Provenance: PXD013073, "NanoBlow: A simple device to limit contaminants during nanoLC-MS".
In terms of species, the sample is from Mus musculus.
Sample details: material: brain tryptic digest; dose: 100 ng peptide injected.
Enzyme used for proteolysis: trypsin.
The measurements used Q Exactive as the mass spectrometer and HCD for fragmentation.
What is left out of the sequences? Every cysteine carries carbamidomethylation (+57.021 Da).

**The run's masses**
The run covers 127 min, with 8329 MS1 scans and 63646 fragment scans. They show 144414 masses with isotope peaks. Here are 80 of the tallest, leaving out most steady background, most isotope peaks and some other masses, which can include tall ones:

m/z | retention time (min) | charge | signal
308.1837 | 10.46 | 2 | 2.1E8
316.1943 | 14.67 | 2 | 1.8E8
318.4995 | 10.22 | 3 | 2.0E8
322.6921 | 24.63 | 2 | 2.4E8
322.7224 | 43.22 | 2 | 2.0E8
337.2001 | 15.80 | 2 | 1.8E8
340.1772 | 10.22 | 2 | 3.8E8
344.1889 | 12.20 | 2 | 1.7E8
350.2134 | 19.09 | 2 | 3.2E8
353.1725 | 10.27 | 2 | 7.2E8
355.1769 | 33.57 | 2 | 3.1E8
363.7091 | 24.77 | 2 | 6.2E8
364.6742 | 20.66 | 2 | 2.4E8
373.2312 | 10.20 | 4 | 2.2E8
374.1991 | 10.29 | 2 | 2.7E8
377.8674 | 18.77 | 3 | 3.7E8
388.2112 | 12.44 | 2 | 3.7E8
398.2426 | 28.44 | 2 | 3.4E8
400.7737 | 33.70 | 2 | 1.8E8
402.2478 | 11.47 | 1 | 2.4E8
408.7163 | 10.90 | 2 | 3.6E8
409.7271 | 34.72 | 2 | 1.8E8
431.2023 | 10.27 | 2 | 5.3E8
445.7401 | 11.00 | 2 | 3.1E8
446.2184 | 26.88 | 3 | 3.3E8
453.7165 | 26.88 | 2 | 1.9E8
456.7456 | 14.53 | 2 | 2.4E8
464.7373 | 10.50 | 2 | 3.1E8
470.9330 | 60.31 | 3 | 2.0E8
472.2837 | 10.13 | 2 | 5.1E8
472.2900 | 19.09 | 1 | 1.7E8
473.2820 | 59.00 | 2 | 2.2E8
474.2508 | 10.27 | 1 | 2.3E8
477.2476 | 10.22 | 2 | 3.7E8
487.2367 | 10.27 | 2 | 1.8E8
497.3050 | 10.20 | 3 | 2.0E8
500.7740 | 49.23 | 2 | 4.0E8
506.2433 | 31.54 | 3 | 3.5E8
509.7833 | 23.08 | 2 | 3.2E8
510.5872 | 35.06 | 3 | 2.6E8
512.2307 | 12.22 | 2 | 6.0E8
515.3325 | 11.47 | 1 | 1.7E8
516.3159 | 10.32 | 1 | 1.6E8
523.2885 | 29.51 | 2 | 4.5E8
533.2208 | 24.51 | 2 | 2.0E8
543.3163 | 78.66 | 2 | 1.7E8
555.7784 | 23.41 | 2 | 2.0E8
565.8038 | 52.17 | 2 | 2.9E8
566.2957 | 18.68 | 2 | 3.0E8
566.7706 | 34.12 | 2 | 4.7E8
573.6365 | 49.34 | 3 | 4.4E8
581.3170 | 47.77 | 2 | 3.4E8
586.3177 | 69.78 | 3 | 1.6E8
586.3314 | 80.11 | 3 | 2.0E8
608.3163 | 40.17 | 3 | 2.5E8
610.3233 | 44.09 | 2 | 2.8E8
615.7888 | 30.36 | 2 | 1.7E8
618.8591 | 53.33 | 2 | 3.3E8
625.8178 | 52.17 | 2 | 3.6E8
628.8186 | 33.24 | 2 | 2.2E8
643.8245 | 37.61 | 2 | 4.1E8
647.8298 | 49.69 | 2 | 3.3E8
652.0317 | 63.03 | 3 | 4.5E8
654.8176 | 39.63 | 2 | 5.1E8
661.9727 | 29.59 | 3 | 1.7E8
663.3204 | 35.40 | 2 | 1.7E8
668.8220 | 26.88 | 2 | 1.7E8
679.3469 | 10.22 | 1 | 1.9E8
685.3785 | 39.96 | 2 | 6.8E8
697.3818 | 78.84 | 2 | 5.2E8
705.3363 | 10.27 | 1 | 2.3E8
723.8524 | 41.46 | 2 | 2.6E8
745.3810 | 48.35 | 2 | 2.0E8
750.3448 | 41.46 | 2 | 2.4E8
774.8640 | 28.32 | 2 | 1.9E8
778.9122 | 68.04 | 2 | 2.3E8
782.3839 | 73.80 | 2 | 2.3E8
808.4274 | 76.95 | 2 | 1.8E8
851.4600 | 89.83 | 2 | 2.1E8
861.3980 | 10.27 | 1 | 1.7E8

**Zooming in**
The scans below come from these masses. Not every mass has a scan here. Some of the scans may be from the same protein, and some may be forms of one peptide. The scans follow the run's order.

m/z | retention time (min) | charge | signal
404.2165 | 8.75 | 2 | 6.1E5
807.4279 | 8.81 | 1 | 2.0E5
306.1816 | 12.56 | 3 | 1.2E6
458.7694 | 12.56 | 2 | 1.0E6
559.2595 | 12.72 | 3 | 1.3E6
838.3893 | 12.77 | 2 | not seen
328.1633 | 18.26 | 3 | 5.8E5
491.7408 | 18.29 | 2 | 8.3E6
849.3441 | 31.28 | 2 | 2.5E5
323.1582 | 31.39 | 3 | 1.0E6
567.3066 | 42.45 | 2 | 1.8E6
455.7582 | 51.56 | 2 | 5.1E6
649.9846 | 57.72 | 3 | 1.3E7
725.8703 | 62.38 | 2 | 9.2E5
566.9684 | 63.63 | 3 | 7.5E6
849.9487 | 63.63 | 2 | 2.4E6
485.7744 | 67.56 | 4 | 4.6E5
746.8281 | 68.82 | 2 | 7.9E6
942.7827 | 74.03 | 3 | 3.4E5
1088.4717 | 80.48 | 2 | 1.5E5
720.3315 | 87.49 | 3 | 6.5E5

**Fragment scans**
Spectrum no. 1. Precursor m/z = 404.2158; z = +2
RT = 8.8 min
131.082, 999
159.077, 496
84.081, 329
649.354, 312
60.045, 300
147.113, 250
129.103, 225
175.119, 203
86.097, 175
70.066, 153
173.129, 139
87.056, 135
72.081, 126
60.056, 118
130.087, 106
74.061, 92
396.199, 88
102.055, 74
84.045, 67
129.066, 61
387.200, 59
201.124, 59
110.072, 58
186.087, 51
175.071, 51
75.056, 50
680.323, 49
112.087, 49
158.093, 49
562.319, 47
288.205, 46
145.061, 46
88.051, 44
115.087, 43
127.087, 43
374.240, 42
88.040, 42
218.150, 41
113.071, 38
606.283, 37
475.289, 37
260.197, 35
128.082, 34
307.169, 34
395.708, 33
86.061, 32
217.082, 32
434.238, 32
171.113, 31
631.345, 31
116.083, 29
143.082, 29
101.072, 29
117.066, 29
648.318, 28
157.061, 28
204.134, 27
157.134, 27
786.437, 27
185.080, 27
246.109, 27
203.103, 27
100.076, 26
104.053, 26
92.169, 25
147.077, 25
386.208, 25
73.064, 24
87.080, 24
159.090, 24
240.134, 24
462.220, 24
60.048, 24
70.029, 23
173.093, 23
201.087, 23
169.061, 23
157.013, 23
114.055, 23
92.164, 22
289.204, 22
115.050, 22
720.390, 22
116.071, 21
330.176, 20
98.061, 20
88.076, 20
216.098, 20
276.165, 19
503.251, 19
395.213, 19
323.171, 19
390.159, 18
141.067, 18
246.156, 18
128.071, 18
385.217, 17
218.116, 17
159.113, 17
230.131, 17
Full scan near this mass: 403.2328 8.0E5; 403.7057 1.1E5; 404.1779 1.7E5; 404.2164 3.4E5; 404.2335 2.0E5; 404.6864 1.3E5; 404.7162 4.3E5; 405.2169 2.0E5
Fragment ions: 131.082 -> a2 | 159.077 -> b2 | 84.081 -> imm(K-NH3) | 649.354 -> y6 | 60.045 -> a1 | 147.113 -> y1 | 129.103 -> y1-H2O | 86.097 -> imm(L/I) | 87.056 -> imm(N) | 130.087 -> y1-NH3 | 74.061 -> imm(T) | 175.071 -> int. SS | 562.319 -> y5 | 374.240 -> y3 | 475.289 -> y4 | 260.197 -> y2 | 631.345 -> y6-H2O | 157.061 -> int. SS-H2O | 246.109 -> b3 | 147.077 -> int. SS-CO | 720.390 -> y7 | 216.098 -> int. TN | 395.213 -> precursor-H2O^2+ | 141.067 -> b2-H2O | 218.116 -> a3
Suggested sequence: SASSTNLK, almost certain, 99%

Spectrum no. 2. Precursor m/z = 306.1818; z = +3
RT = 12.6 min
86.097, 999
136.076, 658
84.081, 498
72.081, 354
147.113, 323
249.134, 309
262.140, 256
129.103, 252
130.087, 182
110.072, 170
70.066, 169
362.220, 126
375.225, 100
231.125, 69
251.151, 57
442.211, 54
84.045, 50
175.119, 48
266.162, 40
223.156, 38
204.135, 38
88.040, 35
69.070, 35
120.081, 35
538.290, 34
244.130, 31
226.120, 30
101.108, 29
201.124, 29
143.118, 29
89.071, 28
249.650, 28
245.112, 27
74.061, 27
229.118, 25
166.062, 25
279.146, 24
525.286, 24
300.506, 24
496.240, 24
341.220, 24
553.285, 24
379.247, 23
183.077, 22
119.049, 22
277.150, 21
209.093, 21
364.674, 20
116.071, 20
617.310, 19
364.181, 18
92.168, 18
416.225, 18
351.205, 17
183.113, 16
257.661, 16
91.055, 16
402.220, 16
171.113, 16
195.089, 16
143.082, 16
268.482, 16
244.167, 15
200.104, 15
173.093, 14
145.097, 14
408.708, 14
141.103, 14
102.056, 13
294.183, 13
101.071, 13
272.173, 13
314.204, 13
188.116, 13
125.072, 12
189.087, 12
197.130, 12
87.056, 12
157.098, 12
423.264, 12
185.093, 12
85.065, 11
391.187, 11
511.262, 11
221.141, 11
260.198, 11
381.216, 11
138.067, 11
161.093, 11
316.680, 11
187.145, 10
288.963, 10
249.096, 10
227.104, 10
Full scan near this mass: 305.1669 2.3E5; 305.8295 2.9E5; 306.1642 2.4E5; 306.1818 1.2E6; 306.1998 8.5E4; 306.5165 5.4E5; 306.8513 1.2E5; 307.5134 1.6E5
Fragment ions: 86.097 -> imm(L/I) | 136.076 -> imm(Y) | 84.081 -> imm(K-NH3) | 147.113 -> y1 | 249.134 -> b2-NH3 | 262.140 -> y2 | 129.103 -> y1-H2O | 130.087 -> y1-NH3 | 110.072 -> imm(H) | 362.220 -> b3-NH3 | 375.225 -> y3 | 251.151 -> int. HI | 266.162 -> b2 | 223.156 -> int. HI-CO | 88.040 -> imm(D) | 538.290 -> y4 | 244.130 -> y2-H2O | 101.108 -> a1 | 201.124 -> int. ID-CO | 245.112 -> y2-NH3 | 74.061 -> y1^2+ | 229.118 -> int. ID | 525.286 -> b4-NH3 | 300.506 -> precursor-NH3^3+ | 379.247 -> b3 | 188.116 -> y3^2+ | 125.072 -> b2-NH3^2+
Suggested sequence: KHIYIDK, almost certain, 98%

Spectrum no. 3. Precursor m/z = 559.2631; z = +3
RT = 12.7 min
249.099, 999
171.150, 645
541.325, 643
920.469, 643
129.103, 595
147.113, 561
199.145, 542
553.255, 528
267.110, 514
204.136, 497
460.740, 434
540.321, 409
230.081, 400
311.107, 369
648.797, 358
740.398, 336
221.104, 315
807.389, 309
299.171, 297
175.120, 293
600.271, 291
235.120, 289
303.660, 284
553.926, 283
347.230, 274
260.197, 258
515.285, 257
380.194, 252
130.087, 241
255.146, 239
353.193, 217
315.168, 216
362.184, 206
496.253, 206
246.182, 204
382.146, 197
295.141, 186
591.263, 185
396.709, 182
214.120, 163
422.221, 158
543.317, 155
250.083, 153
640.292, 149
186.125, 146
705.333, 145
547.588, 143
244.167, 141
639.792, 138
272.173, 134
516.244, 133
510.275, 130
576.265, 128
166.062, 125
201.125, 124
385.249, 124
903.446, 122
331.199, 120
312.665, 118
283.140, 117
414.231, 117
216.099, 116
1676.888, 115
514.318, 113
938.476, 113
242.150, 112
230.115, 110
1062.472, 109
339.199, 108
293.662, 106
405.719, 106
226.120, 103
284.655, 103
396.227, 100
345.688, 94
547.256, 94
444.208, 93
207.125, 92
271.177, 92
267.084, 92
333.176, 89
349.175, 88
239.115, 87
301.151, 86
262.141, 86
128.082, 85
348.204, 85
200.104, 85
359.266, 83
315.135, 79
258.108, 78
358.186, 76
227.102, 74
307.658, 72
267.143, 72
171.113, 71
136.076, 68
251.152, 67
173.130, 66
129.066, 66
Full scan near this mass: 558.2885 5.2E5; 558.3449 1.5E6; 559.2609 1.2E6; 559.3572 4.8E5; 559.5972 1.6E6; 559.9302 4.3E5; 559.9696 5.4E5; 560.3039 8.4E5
Fragment ions: 249.099 -> b2-H2O | 129.103 -> y1-H2O | 147.113 -> y1 | 553.255 -> precursor-H2O^3+ | 267.110 -> b2 | 204.136 -> y2 | 648.797 -> y11^2+ | 600.271 -> y10^2+ | 380.194 -> b3 | 130.087 -> y1-NH3 | 315.168 -> y3-H2O | 362.184 -> b3-H2O | 591.263 -> y10-H2O^2+ | 640.292 -> y11-H2O^2+ iso1 | 186.125 -> y2-H2O | 705.333 -> y12^2+ | 639.792 -> y11-H2O^2+ | 576.265 -> y5 | 1062.472 -> y9 | 444.208 -> y4-NH3 | 333.176 -> y3 | 349.175 -> b6-H2O^2+ | 239.115 -> a2 | 348.204 -> int. HIP | 358.186 -> b6^2+ | 307.658 -> b5^2+
Suggested sequence: EHIPHTEQQDQEGK, almost certain, 99%

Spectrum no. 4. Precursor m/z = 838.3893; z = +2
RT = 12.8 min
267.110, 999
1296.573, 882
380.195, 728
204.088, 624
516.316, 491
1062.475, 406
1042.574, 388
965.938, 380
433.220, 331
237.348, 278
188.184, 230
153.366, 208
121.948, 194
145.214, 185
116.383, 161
The same neutral mass as scan 3, in a different charge state and at about the same time. The peaks in common include scan 3's b2, b3 and y9.
Fragment ions: 267.110 -> b2 | 1296.573 -> y11 | 380.195 -> b3 | 1062.475 -> y9
Suggested sequence: EHIPHTEQQDQEGK, about even, 60%

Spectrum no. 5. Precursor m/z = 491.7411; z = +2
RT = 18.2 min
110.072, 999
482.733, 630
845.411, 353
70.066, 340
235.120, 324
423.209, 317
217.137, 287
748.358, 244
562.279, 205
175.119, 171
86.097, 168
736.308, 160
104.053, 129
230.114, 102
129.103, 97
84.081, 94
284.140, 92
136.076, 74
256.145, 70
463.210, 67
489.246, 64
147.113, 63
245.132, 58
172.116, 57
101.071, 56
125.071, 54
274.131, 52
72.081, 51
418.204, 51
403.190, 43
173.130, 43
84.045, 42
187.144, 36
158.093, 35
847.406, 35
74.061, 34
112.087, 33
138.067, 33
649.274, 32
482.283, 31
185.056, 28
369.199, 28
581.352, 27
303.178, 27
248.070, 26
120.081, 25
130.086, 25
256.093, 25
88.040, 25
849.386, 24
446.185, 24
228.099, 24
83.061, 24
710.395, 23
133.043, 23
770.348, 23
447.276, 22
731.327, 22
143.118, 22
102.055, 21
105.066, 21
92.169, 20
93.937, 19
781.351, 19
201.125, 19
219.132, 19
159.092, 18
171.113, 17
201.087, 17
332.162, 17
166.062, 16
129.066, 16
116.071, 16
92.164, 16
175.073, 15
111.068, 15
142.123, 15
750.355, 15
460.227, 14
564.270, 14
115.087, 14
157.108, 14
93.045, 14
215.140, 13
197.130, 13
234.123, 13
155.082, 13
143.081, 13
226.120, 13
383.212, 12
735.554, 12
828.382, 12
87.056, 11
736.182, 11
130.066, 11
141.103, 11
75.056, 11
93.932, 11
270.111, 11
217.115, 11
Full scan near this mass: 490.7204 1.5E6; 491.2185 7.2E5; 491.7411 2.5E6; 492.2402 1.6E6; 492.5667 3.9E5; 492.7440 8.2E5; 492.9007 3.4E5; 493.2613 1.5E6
Fragment ions: 110.072 -> imm(H) | 482.733 -> precursor-H2O^2+ | 845.411 -> y6 | 70.066 -> imm(P) | 235.120 -> b2 | 423.209 -> y6^2+ | 748.358 -> y5 | 562.279 -> y4 | 175.119 -> y1 | 284.140 -> int. PW | 256.145 -> int. PW-CO | 463.210 -> y3 | 101.071 -> imm(Q) | 72.081 -> imm(V) | 403.190 -> b3-H2O | 84.045 -> imm(Q-NH3) | 158.093 -> y1-NH3 | 112.087 -> imm(R-NH3) | 303.178 -> y2 | 446.185 -> y3-NH3 | 133.043 -> imm(C(cam)) | 731.327 -> y5-NH3 | 159.092 -> imm(W) | 157.108 -> y1-H2O | 383.212 -> int. PWV | 828.382 -> y6-NH3
Suggested sequence: HPWVCQR, almost certain, 99%

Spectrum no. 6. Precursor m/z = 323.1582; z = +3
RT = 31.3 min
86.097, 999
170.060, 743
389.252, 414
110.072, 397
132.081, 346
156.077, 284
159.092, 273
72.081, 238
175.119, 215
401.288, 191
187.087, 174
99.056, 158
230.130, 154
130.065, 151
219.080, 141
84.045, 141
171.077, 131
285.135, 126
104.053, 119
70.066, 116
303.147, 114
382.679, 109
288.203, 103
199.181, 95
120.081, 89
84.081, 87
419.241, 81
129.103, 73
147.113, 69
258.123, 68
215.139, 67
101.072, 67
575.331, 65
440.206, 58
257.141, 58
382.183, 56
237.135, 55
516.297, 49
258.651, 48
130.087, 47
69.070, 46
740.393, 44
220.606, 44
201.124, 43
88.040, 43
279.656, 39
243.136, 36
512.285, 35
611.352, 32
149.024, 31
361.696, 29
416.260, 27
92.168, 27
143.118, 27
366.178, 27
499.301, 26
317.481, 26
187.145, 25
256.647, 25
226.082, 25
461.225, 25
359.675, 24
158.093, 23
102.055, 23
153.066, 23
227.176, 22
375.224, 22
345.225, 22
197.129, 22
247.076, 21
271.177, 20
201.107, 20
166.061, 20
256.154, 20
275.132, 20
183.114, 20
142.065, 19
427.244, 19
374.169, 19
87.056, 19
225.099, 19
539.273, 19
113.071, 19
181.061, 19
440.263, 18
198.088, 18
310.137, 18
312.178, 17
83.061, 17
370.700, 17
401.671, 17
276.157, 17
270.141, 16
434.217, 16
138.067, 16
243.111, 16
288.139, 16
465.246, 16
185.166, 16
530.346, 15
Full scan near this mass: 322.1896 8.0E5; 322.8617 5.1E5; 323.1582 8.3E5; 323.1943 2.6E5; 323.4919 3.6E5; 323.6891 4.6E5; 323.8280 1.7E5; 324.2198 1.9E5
Fragment ions: 110.072 -> imm(H) | 156.077 -> y1 | 159.092 -> imm(W) | 72.081 -> imm(V) | 84.045 -> imm(Q-NH3) | 285.135 -> y2-H2O | 303.147 -> y2 | 382.679 -> y6-NH3^2+ | 120.081 -> imm(F) | 101.072 -> imm(Q) | 440.206 -> y3 | 220.606 -> y3^2+ | 317.481 -> precursor-NH3^3+ | 87.056 -> imm(N) | 539.273 -> y4 | 270.141 -> y4^2+ | 138.067 -> y1-H2O
Suggested sequence: WQNVHFH, less likely, 35%

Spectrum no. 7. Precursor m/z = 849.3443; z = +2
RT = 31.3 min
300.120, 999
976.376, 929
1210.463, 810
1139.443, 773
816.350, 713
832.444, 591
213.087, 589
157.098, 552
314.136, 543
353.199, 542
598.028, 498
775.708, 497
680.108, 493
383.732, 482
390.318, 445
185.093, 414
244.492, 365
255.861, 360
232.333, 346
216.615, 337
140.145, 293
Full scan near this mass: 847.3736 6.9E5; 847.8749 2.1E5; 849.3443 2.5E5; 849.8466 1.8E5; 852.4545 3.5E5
Fragment ions: 300.120 -> b3 | 976.376 -> y7 | 1139.443 -> y8 | 816.350 -> y6 | 213.087 -> int. PD | 157.098 -> a2 | 314.136 -> int. PDT | 185.093 -> b2
Suggested sequence: SPDTSAYCYETM[+15.9949]EK, highly likely, 90%

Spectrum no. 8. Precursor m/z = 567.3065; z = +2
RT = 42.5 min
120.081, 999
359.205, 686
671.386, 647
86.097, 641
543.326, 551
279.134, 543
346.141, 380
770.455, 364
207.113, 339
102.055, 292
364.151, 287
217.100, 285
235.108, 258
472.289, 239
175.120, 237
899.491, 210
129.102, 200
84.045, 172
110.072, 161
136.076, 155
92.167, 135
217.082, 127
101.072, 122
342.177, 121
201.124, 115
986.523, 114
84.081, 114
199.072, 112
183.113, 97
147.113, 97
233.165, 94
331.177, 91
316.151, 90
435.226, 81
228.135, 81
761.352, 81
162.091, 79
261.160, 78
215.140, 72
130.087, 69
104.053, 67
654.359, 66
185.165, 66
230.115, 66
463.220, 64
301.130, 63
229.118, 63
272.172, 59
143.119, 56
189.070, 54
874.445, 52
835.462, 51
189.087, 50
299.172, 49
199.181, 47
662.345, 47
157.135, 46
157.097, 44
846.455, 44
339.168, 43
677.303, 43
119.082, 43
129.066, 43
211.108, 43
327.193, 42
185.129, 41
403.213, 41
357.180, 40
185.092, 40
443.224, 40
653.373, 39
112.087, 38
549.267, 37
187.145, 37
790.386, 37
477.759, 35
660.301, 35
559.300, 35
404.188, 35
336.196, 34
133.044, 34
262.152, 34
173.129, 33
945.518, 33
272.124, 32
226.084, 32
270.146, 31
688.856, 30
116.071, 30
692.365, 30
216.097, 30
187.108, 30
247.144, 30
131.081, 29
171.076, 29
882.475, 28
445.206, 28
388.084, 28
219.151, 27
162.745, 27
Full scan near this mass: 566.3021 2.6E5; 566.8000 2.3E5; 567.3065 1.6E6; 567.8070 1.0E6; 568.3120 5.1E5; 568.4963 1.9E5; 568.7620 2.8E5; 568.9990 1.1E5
Fragment ions: 120.081 -> imm(F) | 359.205 -> y3 | 671.386 -> y6 | 86.097 -> imm(L/I) | 543.326 -> y5 | 346.141 -> b3-H2O | 770.455 -> y7 | 207.113 -> a2 | 102.055 -> imm(E) | 364.151 -> b3 | 217.100 -> b2-H2O | 235.108 -> b2 | 472.289 -> y4 | 175.120 -> y1 | 899.491 -> y8 | 84.045 -> imm(E-H2O) | 217.082 -> int. SE | 101.072 -> imm(Q) | 342.177 -> y3-NH3 | 201.124 -> int. EV-CO | 986.523 -> y9 | 199.072 -> int. SE-H2O | 316.151 -> int. SEV | 435.226 -> a4 | 228.135 -> int. VQ | 654.359 -> y6-NH3 | 463.220 -> b4 | 229.118 -> int. EV | 189.087 -> int. SE-CO | 299.172 -> int. VQA | 157.135 -> int. AL-CO | 157.097 -> int. PS-CO | 339.168 -> int. EVQ-H2O | 211.108 -> int. EV-H2O | 327.193 -> y6-H2O^2+ | 185.129 -> int. AL | 357.180 -> int. EVQ | 185.092 -> int. PS | 653.373 -> y6-H2O | 112.087 -> imm(R-NH3) | 336.196 -> y6^2+ | 262.152 -> y2 | 882.475 -> y8-NH3 | 445.206 -> b4-H2O
Suggested sequence: FSEVQALPSR, almost certain, 99%

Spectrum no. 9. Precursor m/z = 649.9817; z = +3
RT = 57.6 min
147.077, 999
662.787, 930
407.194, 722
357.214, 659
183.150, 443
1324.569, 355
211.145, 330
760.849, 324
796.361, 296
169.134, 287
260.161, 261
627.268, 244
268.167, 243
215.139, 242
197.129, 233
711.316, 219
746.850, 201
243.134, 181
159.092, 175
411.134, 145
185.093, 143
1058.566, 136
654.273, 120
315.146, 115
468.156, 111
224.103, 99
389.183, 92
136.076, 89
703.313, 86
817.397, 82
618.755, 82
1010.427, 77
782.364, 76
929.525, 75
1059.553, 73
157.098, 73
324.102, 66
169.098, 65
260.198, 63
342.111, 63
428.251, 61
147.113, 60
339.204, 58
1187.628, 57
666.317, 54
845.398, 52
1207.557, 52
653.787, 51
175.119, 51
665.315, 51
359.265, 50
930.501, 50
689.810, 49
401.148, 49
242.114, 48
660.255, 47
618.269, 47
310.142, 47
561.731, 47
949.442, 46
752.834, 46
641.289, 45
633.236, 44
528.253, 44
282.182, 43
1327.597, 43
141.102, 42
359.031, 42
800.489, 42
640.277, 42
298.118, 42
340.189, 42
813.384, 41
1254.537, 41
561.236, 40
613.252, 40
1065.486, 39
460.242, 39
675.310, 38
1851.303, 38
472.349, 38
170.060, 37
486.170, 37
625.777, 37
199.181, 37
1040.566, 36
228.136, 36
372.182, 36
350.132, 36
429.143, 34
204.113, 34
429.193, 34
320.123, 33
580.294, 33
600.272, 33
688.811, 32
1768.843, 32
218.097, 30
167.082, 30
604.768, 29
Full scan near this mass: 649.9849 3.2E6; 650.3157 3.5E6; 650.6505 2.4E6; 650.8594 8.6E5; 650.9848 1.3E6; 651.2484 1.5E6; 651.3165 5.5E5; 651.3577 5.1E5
Fragment ions: 147.077 -> y1 | 662.787 -> b11^2+ | 357.214 -> y3 | 183.150 -> int. PL-CO | 1324.569 -> b11 | 211.145 -> int. PL | 760.849 -> b13^2+ | 796.361 -> b14^2+ | 169.134 -> int. PV-CO | 260.161 -> y2 | 627.268 -> b10^2+ | 268.167 -> int. APV | 197.129 -> int. PV | 711.316 -> b12^2+ | 243.134 -> y2-NH3 | 159.092 -> imm(W) | 654.273 -> b11-NH3^2+ | 315.146 -> b2 | 817.397 -> y15^2+ | 618.755 -> b10-NH3^2+ | 169.098 -> int. AP | 428.251 -> y4 | 339.204 -> y3-H2O | 653.787 -> b11-H2O^2+ | 665.315 -> b5 | 618.269 -> b10-H2O^2+ | 949.442 -> b7 | 528.253 -> b4 | 282.182 -> int. APL | 141.102 -> int. AP-CO | 298.118 -> b2-NH3 | 340.189 -> y3-NH3 | 429.193 -> b3
Suggested sequence: WQNVHFHCSGAPVAPLQ, almost certain, 99%

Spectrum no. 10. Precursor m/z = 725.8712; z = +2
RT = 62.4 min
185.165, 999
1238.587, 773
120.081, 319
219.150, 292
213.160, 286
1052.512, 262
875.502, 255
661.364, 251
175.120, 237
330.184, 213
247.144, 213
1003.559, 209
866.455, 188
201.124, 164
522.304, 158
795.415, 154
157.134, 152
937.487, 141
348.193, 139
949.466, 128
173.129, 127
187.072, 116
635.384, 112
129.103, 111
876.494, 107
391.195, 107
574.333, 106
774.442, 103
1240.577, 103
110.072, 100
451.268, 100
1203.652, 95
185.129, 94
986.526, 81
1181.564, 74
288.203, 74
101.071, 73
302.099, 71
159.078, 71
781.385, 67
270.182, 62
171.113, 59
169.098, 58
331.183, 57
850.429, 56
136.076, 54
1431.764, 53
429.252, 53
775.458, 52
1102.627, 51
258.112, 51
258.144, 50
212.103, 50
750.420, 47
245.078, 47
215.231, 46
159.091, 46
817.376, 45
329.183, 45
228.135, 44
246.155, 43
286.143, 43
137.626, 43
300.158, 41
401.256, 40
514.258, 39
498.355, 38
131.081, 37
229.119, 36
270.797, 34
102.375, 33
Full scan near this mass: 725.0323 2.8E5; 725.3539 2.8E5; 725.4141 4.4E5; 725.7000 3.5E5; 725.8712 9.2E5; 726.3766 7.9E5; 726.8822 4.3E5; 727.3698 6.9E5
Fragment ions: 185.165 -> a2 | 1238.587 -> y11 | 213.160 -> b2 | 1052.512 -> y9 | 175.120 -> y1 | 866.455 -> y7 | 522.304 -> y4 | 795.415 -> y6 | 157.134 -> int. IA-CO | 937.487 -> y8 | 348.193 -> int. IAY | 187.072 -> int. GE | 635.384 -> y5 | 451.268 -> y3 | 185.129 -> int. IA | 1181.564 -> y10 | 288.203 -> y2 | 302.099 -> int. GED | 159.078 -> int. GE-CO | 270.182 -> b3 | 171.113 -> int. IG | 136.076 -> imm(Y) | 245.078 -> int. ED | 300.158 -> int. IGE | 514.258 -> b5
Suggested sequence: VIGEDAACIAYIR, almost certain, 99%

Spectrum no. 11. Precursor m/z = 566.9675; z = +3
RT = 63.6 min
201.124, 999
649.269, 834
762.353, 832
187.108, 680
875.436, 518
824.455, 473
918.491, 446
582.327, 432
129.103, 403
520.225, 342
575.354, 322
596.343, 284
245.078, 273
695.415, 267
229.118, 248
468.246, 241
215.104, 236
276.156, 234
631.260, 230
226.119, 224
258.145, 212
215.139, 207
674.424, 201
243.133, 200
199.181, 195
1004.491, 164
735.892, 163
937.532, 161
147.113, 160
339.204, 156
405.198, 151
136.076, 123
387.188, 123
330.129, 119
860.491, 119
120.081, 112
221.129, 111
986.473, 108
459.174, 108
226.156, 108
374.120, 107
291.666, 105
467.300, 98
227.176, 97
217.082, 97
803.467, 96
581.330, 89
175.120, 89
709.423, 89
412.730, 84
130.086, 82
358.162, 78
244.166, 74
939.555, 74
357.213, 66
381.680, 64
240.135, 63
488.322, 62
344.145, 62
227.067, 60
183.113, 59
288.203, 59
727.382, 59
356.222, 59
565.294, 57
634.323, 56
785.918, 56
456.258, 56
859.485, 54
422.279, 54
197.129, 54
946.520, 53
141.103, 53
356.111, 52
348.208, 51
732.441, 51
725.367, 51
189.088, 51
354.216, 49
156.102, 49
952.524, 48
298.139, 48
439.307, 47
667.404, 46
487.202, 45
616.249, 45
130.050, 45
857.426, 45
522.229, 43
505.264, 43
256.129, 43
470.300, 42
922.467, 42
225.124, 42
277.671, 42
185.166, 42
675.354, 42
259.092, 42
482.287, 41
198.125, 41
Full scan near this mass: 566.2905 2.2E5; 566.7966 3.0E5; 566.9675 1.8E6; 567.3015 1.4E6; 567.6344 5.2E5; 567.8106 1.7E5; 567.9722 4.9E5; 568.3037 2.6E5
Fragment ions: 201.124 -> a2 | 649.269 -> y5 | 762.353 -> y6 | 875.436 -> y7 | 824.455 -> b7 | 582.327 -> b5 | 129.103 -> y1-H2O | 520.225 -> y4 | 245.078 -> int. ED | 695.415 -> b6 | 229.118 -> b2 | 468.246 -> int. PQLE | 276.156 -> y2 | 631.260 -> y5-H2O | 226.119 -> int. PQ | 258.145 -> y2-H2O | 215.139 -> int. LE-CO | 243.133 -> int. LE | 199.181 -> int. LI-CO | 1004.491 -> y8 | 735.892 -> y12^2+ | 937.532 -> b8 | 147.113 -> y1 | 339.204 -> b3-H2O | 405.198 -> y3 | 387.188 -> y3-H2O | 986.473 -> y8-H2O | 226.156 -> int. KP | 374.120 -> int. EDE | 291.666 -> b5^2+ | 467.300 -> int. IKPQ | 227.176 -> int. LI | 217.082 -> int. ED-CO | 581.330 -> b10-H2O^2+ | 412.730 -> b7^2+ | 130.086 -> y1-NH3 | 358.162 -> int. IED | 357.213 -> b3 | 381.680 -> y6^2+ | 227.067 -> int. ED-H2O | 727.382 -> y12-NH3^2+ | 356.222 -> int. LEL | 565.294 -> b5-NH3 | 356.111 -> int. EDE-H2O | 348.208 -> b6^2+ | 354.216 -> int. KPQ | 487.202 -> int. IEDE | 857.426 -> y7-H2O | 225.124 -> int. LE-H2O | 259.092 -> int. EE | 198.125 -> int. PQ-CO
Suggested sequence: DIKPQLELIEDEEK, almost certain, 99%
Another precursor seems to contribute: DVDEVSSLLR [z=2] - 175.120 -> y1 | 215.104 -> b2 | 288.203 -> y2 | 330.129 -> b3 | 459.174 -> b4 | 488.322 -> y4 | 575.354 -> y5 | 674.424 -> y6 | 803.467 -> y7 | 918.491 -> y8

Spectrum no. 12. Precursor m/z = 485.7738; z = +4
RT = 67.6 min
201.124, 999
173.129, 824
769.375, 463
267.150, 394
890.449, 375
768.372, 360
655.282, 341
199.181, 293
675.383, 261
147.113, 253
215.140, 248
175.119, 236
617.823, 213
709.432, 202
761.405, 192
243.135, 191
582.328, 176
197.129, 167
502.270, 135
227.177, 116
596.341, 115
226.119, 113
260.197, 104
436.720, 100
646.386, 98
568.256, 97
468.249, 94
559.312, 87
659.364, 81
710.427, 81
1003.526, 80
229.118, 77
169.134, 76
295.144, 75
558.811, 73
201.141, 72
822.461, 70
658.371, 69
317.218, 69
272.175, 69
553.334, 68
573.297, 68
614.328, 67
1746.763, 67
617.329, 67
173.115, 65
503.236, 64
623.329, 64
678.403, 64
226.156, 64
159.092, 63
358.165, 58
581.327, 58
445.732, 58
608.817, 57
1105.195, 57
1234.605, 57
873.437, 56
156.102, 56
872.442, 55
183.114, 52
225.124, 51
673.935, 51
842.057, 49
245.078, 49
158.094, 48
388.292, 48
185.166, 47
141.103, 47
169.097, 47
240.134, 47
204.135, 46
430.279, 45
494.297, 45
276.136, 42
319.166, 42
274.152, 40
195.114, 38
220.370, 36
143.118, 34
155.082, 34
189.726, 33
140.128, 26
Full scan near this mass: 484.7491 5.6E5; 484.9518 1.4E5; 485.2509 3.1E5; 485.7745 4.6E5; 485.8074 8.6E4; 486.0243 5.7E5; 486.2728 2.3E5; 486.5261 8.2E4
Compared with scan 11, the neutral mass is about 241.19 Da heavier. Recurring here: that scan's b2, b5 and y1. Moved by the same mass, divided by the ion's charge: that scan's y3 to 646.386 (y5 here), y4 to 761.405 (y6 here), y5 to 890.449 (y7 here), y6 to 1003.526 (y8 here), y6^2+ to 502.270 (y8^2+ here).
Fragment ions: 201.124 -> a2 | 890.449 -> y7 | 768.372 -> b13-NH3^2+ | 147.113 -> y1 | 761.405 -> y6 | 582.328 -> b5 | 502.270 -> y8^2+ | 260.197 -> y2 | 436.720 -> y7-H2O^2+ | 646.386 -> y5 | 468.249 -> int. PQLE | 559.312 -> y9^2+ iso1 | 1003.526 -> y8 | 229.118 -> b2 | 558.811 -> y9^2+ | 614.328 -> y10-H2O^2+ | 173.115 -> y4^3+ | 623.329 -> y10^2+ | 581.327 -> b10-H2O^2+ | 445.732 -> y7^2+ | 872.442 -> y7-H2O | 388.292 -> y3
Suggested sequence: DIKPQLELIEDEEKLK, almost certain, 99%

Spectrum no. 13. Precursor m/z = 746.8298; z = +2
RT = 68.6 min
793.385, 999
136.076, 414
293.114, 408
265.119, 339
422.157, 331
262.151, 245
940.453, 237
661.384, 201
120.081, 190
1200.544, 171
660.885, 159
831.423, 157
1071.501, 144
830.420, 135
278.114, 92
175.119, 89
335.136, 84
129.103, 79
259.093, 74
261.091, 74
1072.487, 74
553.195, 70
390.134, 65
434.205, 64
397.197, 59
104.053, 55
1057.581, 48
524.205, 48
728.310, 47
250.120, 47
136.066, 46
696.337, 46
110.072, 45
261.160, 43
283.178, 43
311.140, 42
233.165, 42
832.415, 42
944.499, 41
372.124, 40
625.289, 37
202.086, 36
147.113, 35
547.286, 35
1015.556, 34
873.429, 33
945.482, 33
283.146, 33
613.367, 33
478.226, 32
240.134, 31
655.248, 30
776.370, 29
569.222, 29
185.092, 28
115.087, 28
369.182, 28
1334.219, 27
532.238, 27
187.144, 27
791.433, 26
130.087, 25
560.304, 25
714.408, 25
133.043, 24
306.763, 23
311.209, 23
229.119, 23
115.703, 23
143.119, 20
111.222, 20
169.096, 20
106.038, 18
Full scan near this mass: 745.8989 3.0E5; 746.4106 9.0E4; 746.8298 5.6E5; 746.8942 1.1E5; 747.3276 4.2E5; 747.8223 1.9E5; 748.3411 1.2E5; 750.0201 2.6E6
Fragment ions: 793.385 -> y7 | 136.076 -> imm(Y) | 293.114 -> b2 | 265.119 -> a2 | 422.157 -> b3 | 262.151 -> y2 | 940.453 -> y8 | 120.081 -> imm(F) | 1200.544 -> y10 | 1071.501 -> y9 | 175.119 -> y1 | 259.093 -> int. EE | 261.091 -> int. EM | 553.195 -> b4 | 390.134 -> int. EEM | 397.197 -> y7^2+ | 104.053 -> imm(M) | 696.337 -> y6 | 372.124 -> int. EEM-H2O | 625.289 -> y5 | 478.226 -> y4 | 532.238 -> int. PAFTD | 169.096 -> int. PA
Suggested sequence: YEEMFPAFTDSR, almost certain, 99%
Another precursor seems to contribute: NYGVIIPYPPSNR [z=2] - 278.114 -> b2 | 335.136 -> b3 | 434.205 -> b4 | 547.286 -> b5 | 830.420 -> y7

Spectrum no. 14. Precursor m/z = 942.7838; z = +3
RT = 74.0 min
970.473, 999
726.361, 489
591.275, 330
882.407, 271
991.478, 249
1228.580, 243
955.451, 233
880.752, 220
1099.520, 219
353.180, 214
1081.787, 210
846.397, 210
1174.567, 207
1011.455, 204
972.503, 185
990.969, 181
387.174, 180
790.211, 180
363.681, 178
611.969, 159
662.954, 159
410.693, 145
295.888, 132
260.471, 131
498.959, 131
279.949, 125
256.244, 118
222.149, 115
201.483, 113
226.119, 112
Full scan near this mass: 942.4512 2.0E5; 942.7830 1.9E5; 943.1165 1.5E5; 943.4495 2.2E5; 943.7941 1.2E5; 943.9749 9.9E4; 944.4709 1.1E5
Fragment ions: 970.473 -> y10 | 726.361 -> y8 | 591.275 -> b6 | 991.478 -> y20^2+ iso1 | 1228.580 -> y12 | 1099.520 -> y11 | 353.180 -> int. PSAP | 846.397 -> b9 | 990.969 -> y20^2+ | 363.681 -> y8^2+
Suggested sequence: SPSYGVPSAPPTLEGSAEEPFPGGGEGPR, about even, 60%

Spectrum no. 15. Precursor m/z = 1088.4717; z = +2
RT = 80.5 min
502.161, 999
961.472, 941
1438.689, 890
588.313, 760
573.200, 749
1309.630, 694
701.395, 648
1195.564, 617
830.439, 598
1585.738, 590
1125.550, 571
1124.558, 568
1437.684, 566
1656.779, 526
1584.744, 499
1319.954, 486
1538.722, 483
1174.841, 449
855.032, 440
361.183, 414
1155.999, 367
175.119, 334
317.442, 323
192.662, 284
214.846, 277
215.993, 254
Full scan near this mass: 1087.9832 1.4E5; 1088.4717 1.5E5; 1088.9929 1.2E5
Fragment ions: 502.161 -> b4-H2O | 961.472 -> y9 | 1438.689 -> y13 | 588.313 -> y6 | 573.200 -> b5-H2O | 1309.630 -> y12 | 701.395 -> y7 | 1195.564 -> y11 | 830.439 -> y8 | 1585.738 -> y14 | 1124.558 -> y10 | 1656.779 -> y15 | 361.183 -> y3 | 175.119 -> y1
Suggested sequence: EM[+15.9949]QDAFQ[+0.9840]NAYMELGGLGER, more likely than not, 70%; alternatively EM[+15.9949]QDAFQNAYMELGGLGER isolated at M+1, less likely, 20%
A deamidated peptide is hard to tell from a heavier isotope of the unmodified one.

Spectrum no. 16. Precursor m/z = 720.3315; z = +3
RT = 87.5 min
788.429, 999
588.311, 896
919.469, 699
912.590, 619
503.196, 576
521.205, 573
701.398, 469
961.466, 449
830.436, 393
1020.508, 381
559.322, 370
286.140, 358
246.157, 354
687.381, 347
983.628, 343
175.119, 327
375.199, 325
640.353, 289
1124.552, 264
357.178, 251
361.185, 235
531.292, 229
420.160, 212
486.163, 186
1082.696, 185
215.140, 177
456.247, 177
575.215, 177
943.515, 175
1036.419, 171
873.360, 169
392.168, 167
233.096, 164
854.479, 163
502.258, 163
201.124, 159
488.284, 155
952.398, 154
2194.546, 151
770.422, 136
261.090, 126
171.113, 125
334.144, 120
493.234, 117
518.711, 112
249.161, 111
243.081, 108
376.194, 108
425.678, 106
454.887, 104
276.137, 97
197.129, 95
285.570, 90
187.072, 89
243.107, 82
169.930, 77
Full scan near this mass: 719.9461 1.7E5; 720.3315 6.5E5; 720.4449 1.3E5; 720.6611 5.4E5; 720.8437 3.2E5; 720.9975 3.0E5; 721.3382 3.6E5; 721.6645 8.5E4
Fragment ions: 588.311 -> y6 | 701.398 -> y7 | 961.466 -> y9 | 830.436 -> y8 | 286.140 -> y6-NH3^2+ | 175.119 -> y1 | 1124.552 -> y10 | 357.178 -> int. ELGG | 361.185 -> y3 | 531.292 -> y5 | 486.163 -> b4-H2O | 456.247 -> y4-H2O | 575.215 -> b5 | 233.096 -> a2 | 261.090 -> b2 | 243.081 -> b2-H2O
Suggested sequence: EMQDAFQNAYMELGGLGER, almost certain, 99%

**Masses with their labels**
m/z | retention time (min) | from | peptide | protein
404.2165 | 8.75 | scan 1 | SASSTNLK | Cs
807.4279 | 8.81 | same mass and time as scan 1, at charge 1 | SASSTNLK | Cs
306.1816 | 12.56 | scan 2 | KHIYIDK | Suclg1
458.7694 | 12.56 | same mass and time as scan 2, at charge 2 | KHIYIDK | Suclg1
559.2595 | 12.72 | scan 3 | EHIPHTEQQDQEGK | Sparcl1
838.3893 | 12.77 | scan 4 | EHIPHTEQQDQEGK (uncertain) | Sparcl1, if the peptide is right
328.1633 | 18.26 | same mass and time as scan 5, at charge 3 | HPWVCQR | Camk2b (or a close relative)
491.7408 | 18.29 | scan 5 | HPWVCQR | Camk2b (or a close relative)
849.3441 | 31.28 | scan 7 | SPDTSAYCYETM[+15.9949]EK | Map1b
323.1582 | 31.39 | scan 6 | WQNVHFH (only a guess) | Camk2b (or a close relative), if the peptide is right
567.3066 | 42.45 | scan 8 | FSEVQALPSR | Lgi3
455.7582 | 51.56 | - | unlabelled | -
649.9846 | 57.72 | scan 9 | WQNVHFHCSGAPVAPLQ | Camk2b
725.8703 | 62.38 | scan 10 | VIGEDAACIAYIR | Camk2b (or a close relative)
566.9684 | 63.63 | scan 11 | DIKPQLELIEDEEK | Map1b
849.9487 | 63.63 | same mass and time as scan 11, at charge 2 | DIKPQLELIEDEEK | Map1b
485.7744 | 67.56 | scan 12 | DIKPQLELIEDEEKLK | Map1b
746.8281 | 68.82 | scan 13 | YEEMFPAFTDSR | Napb
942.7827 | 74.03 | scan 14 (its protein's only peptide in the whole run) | SPSYGVPSAPPTLEGSAEEPFPGGGEGPR (uncertain) | Slc25a46, if the peptide is right (rests on one peptide)
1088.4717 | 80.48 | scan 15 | EM[+15.9949]QDAFQ[+0.9840]NAYMELGGLGER (uncertain) | Atp1a2
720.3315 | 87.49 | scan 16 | EMQDAFQNAYMELGGLGER | Atp1a2

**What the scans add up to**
- Scans 5, 9 and 10: 3 peptides of Calcium/calmodulin-dependent protein kinase type II subunit beta (Camk2b, P28652). These scans cover residues 269-275, 485-497 and 526-542 of its 542 residues. 2 of the peptides could also come from a close relative. Scan 6 may belong here too.
- Scans 7, 11 and 12: 3 peptides of Microtubule-associated protein 1B (Map1b, P14873). These scans cover residues 850-865 and 2030-2043 of its 2464 residues.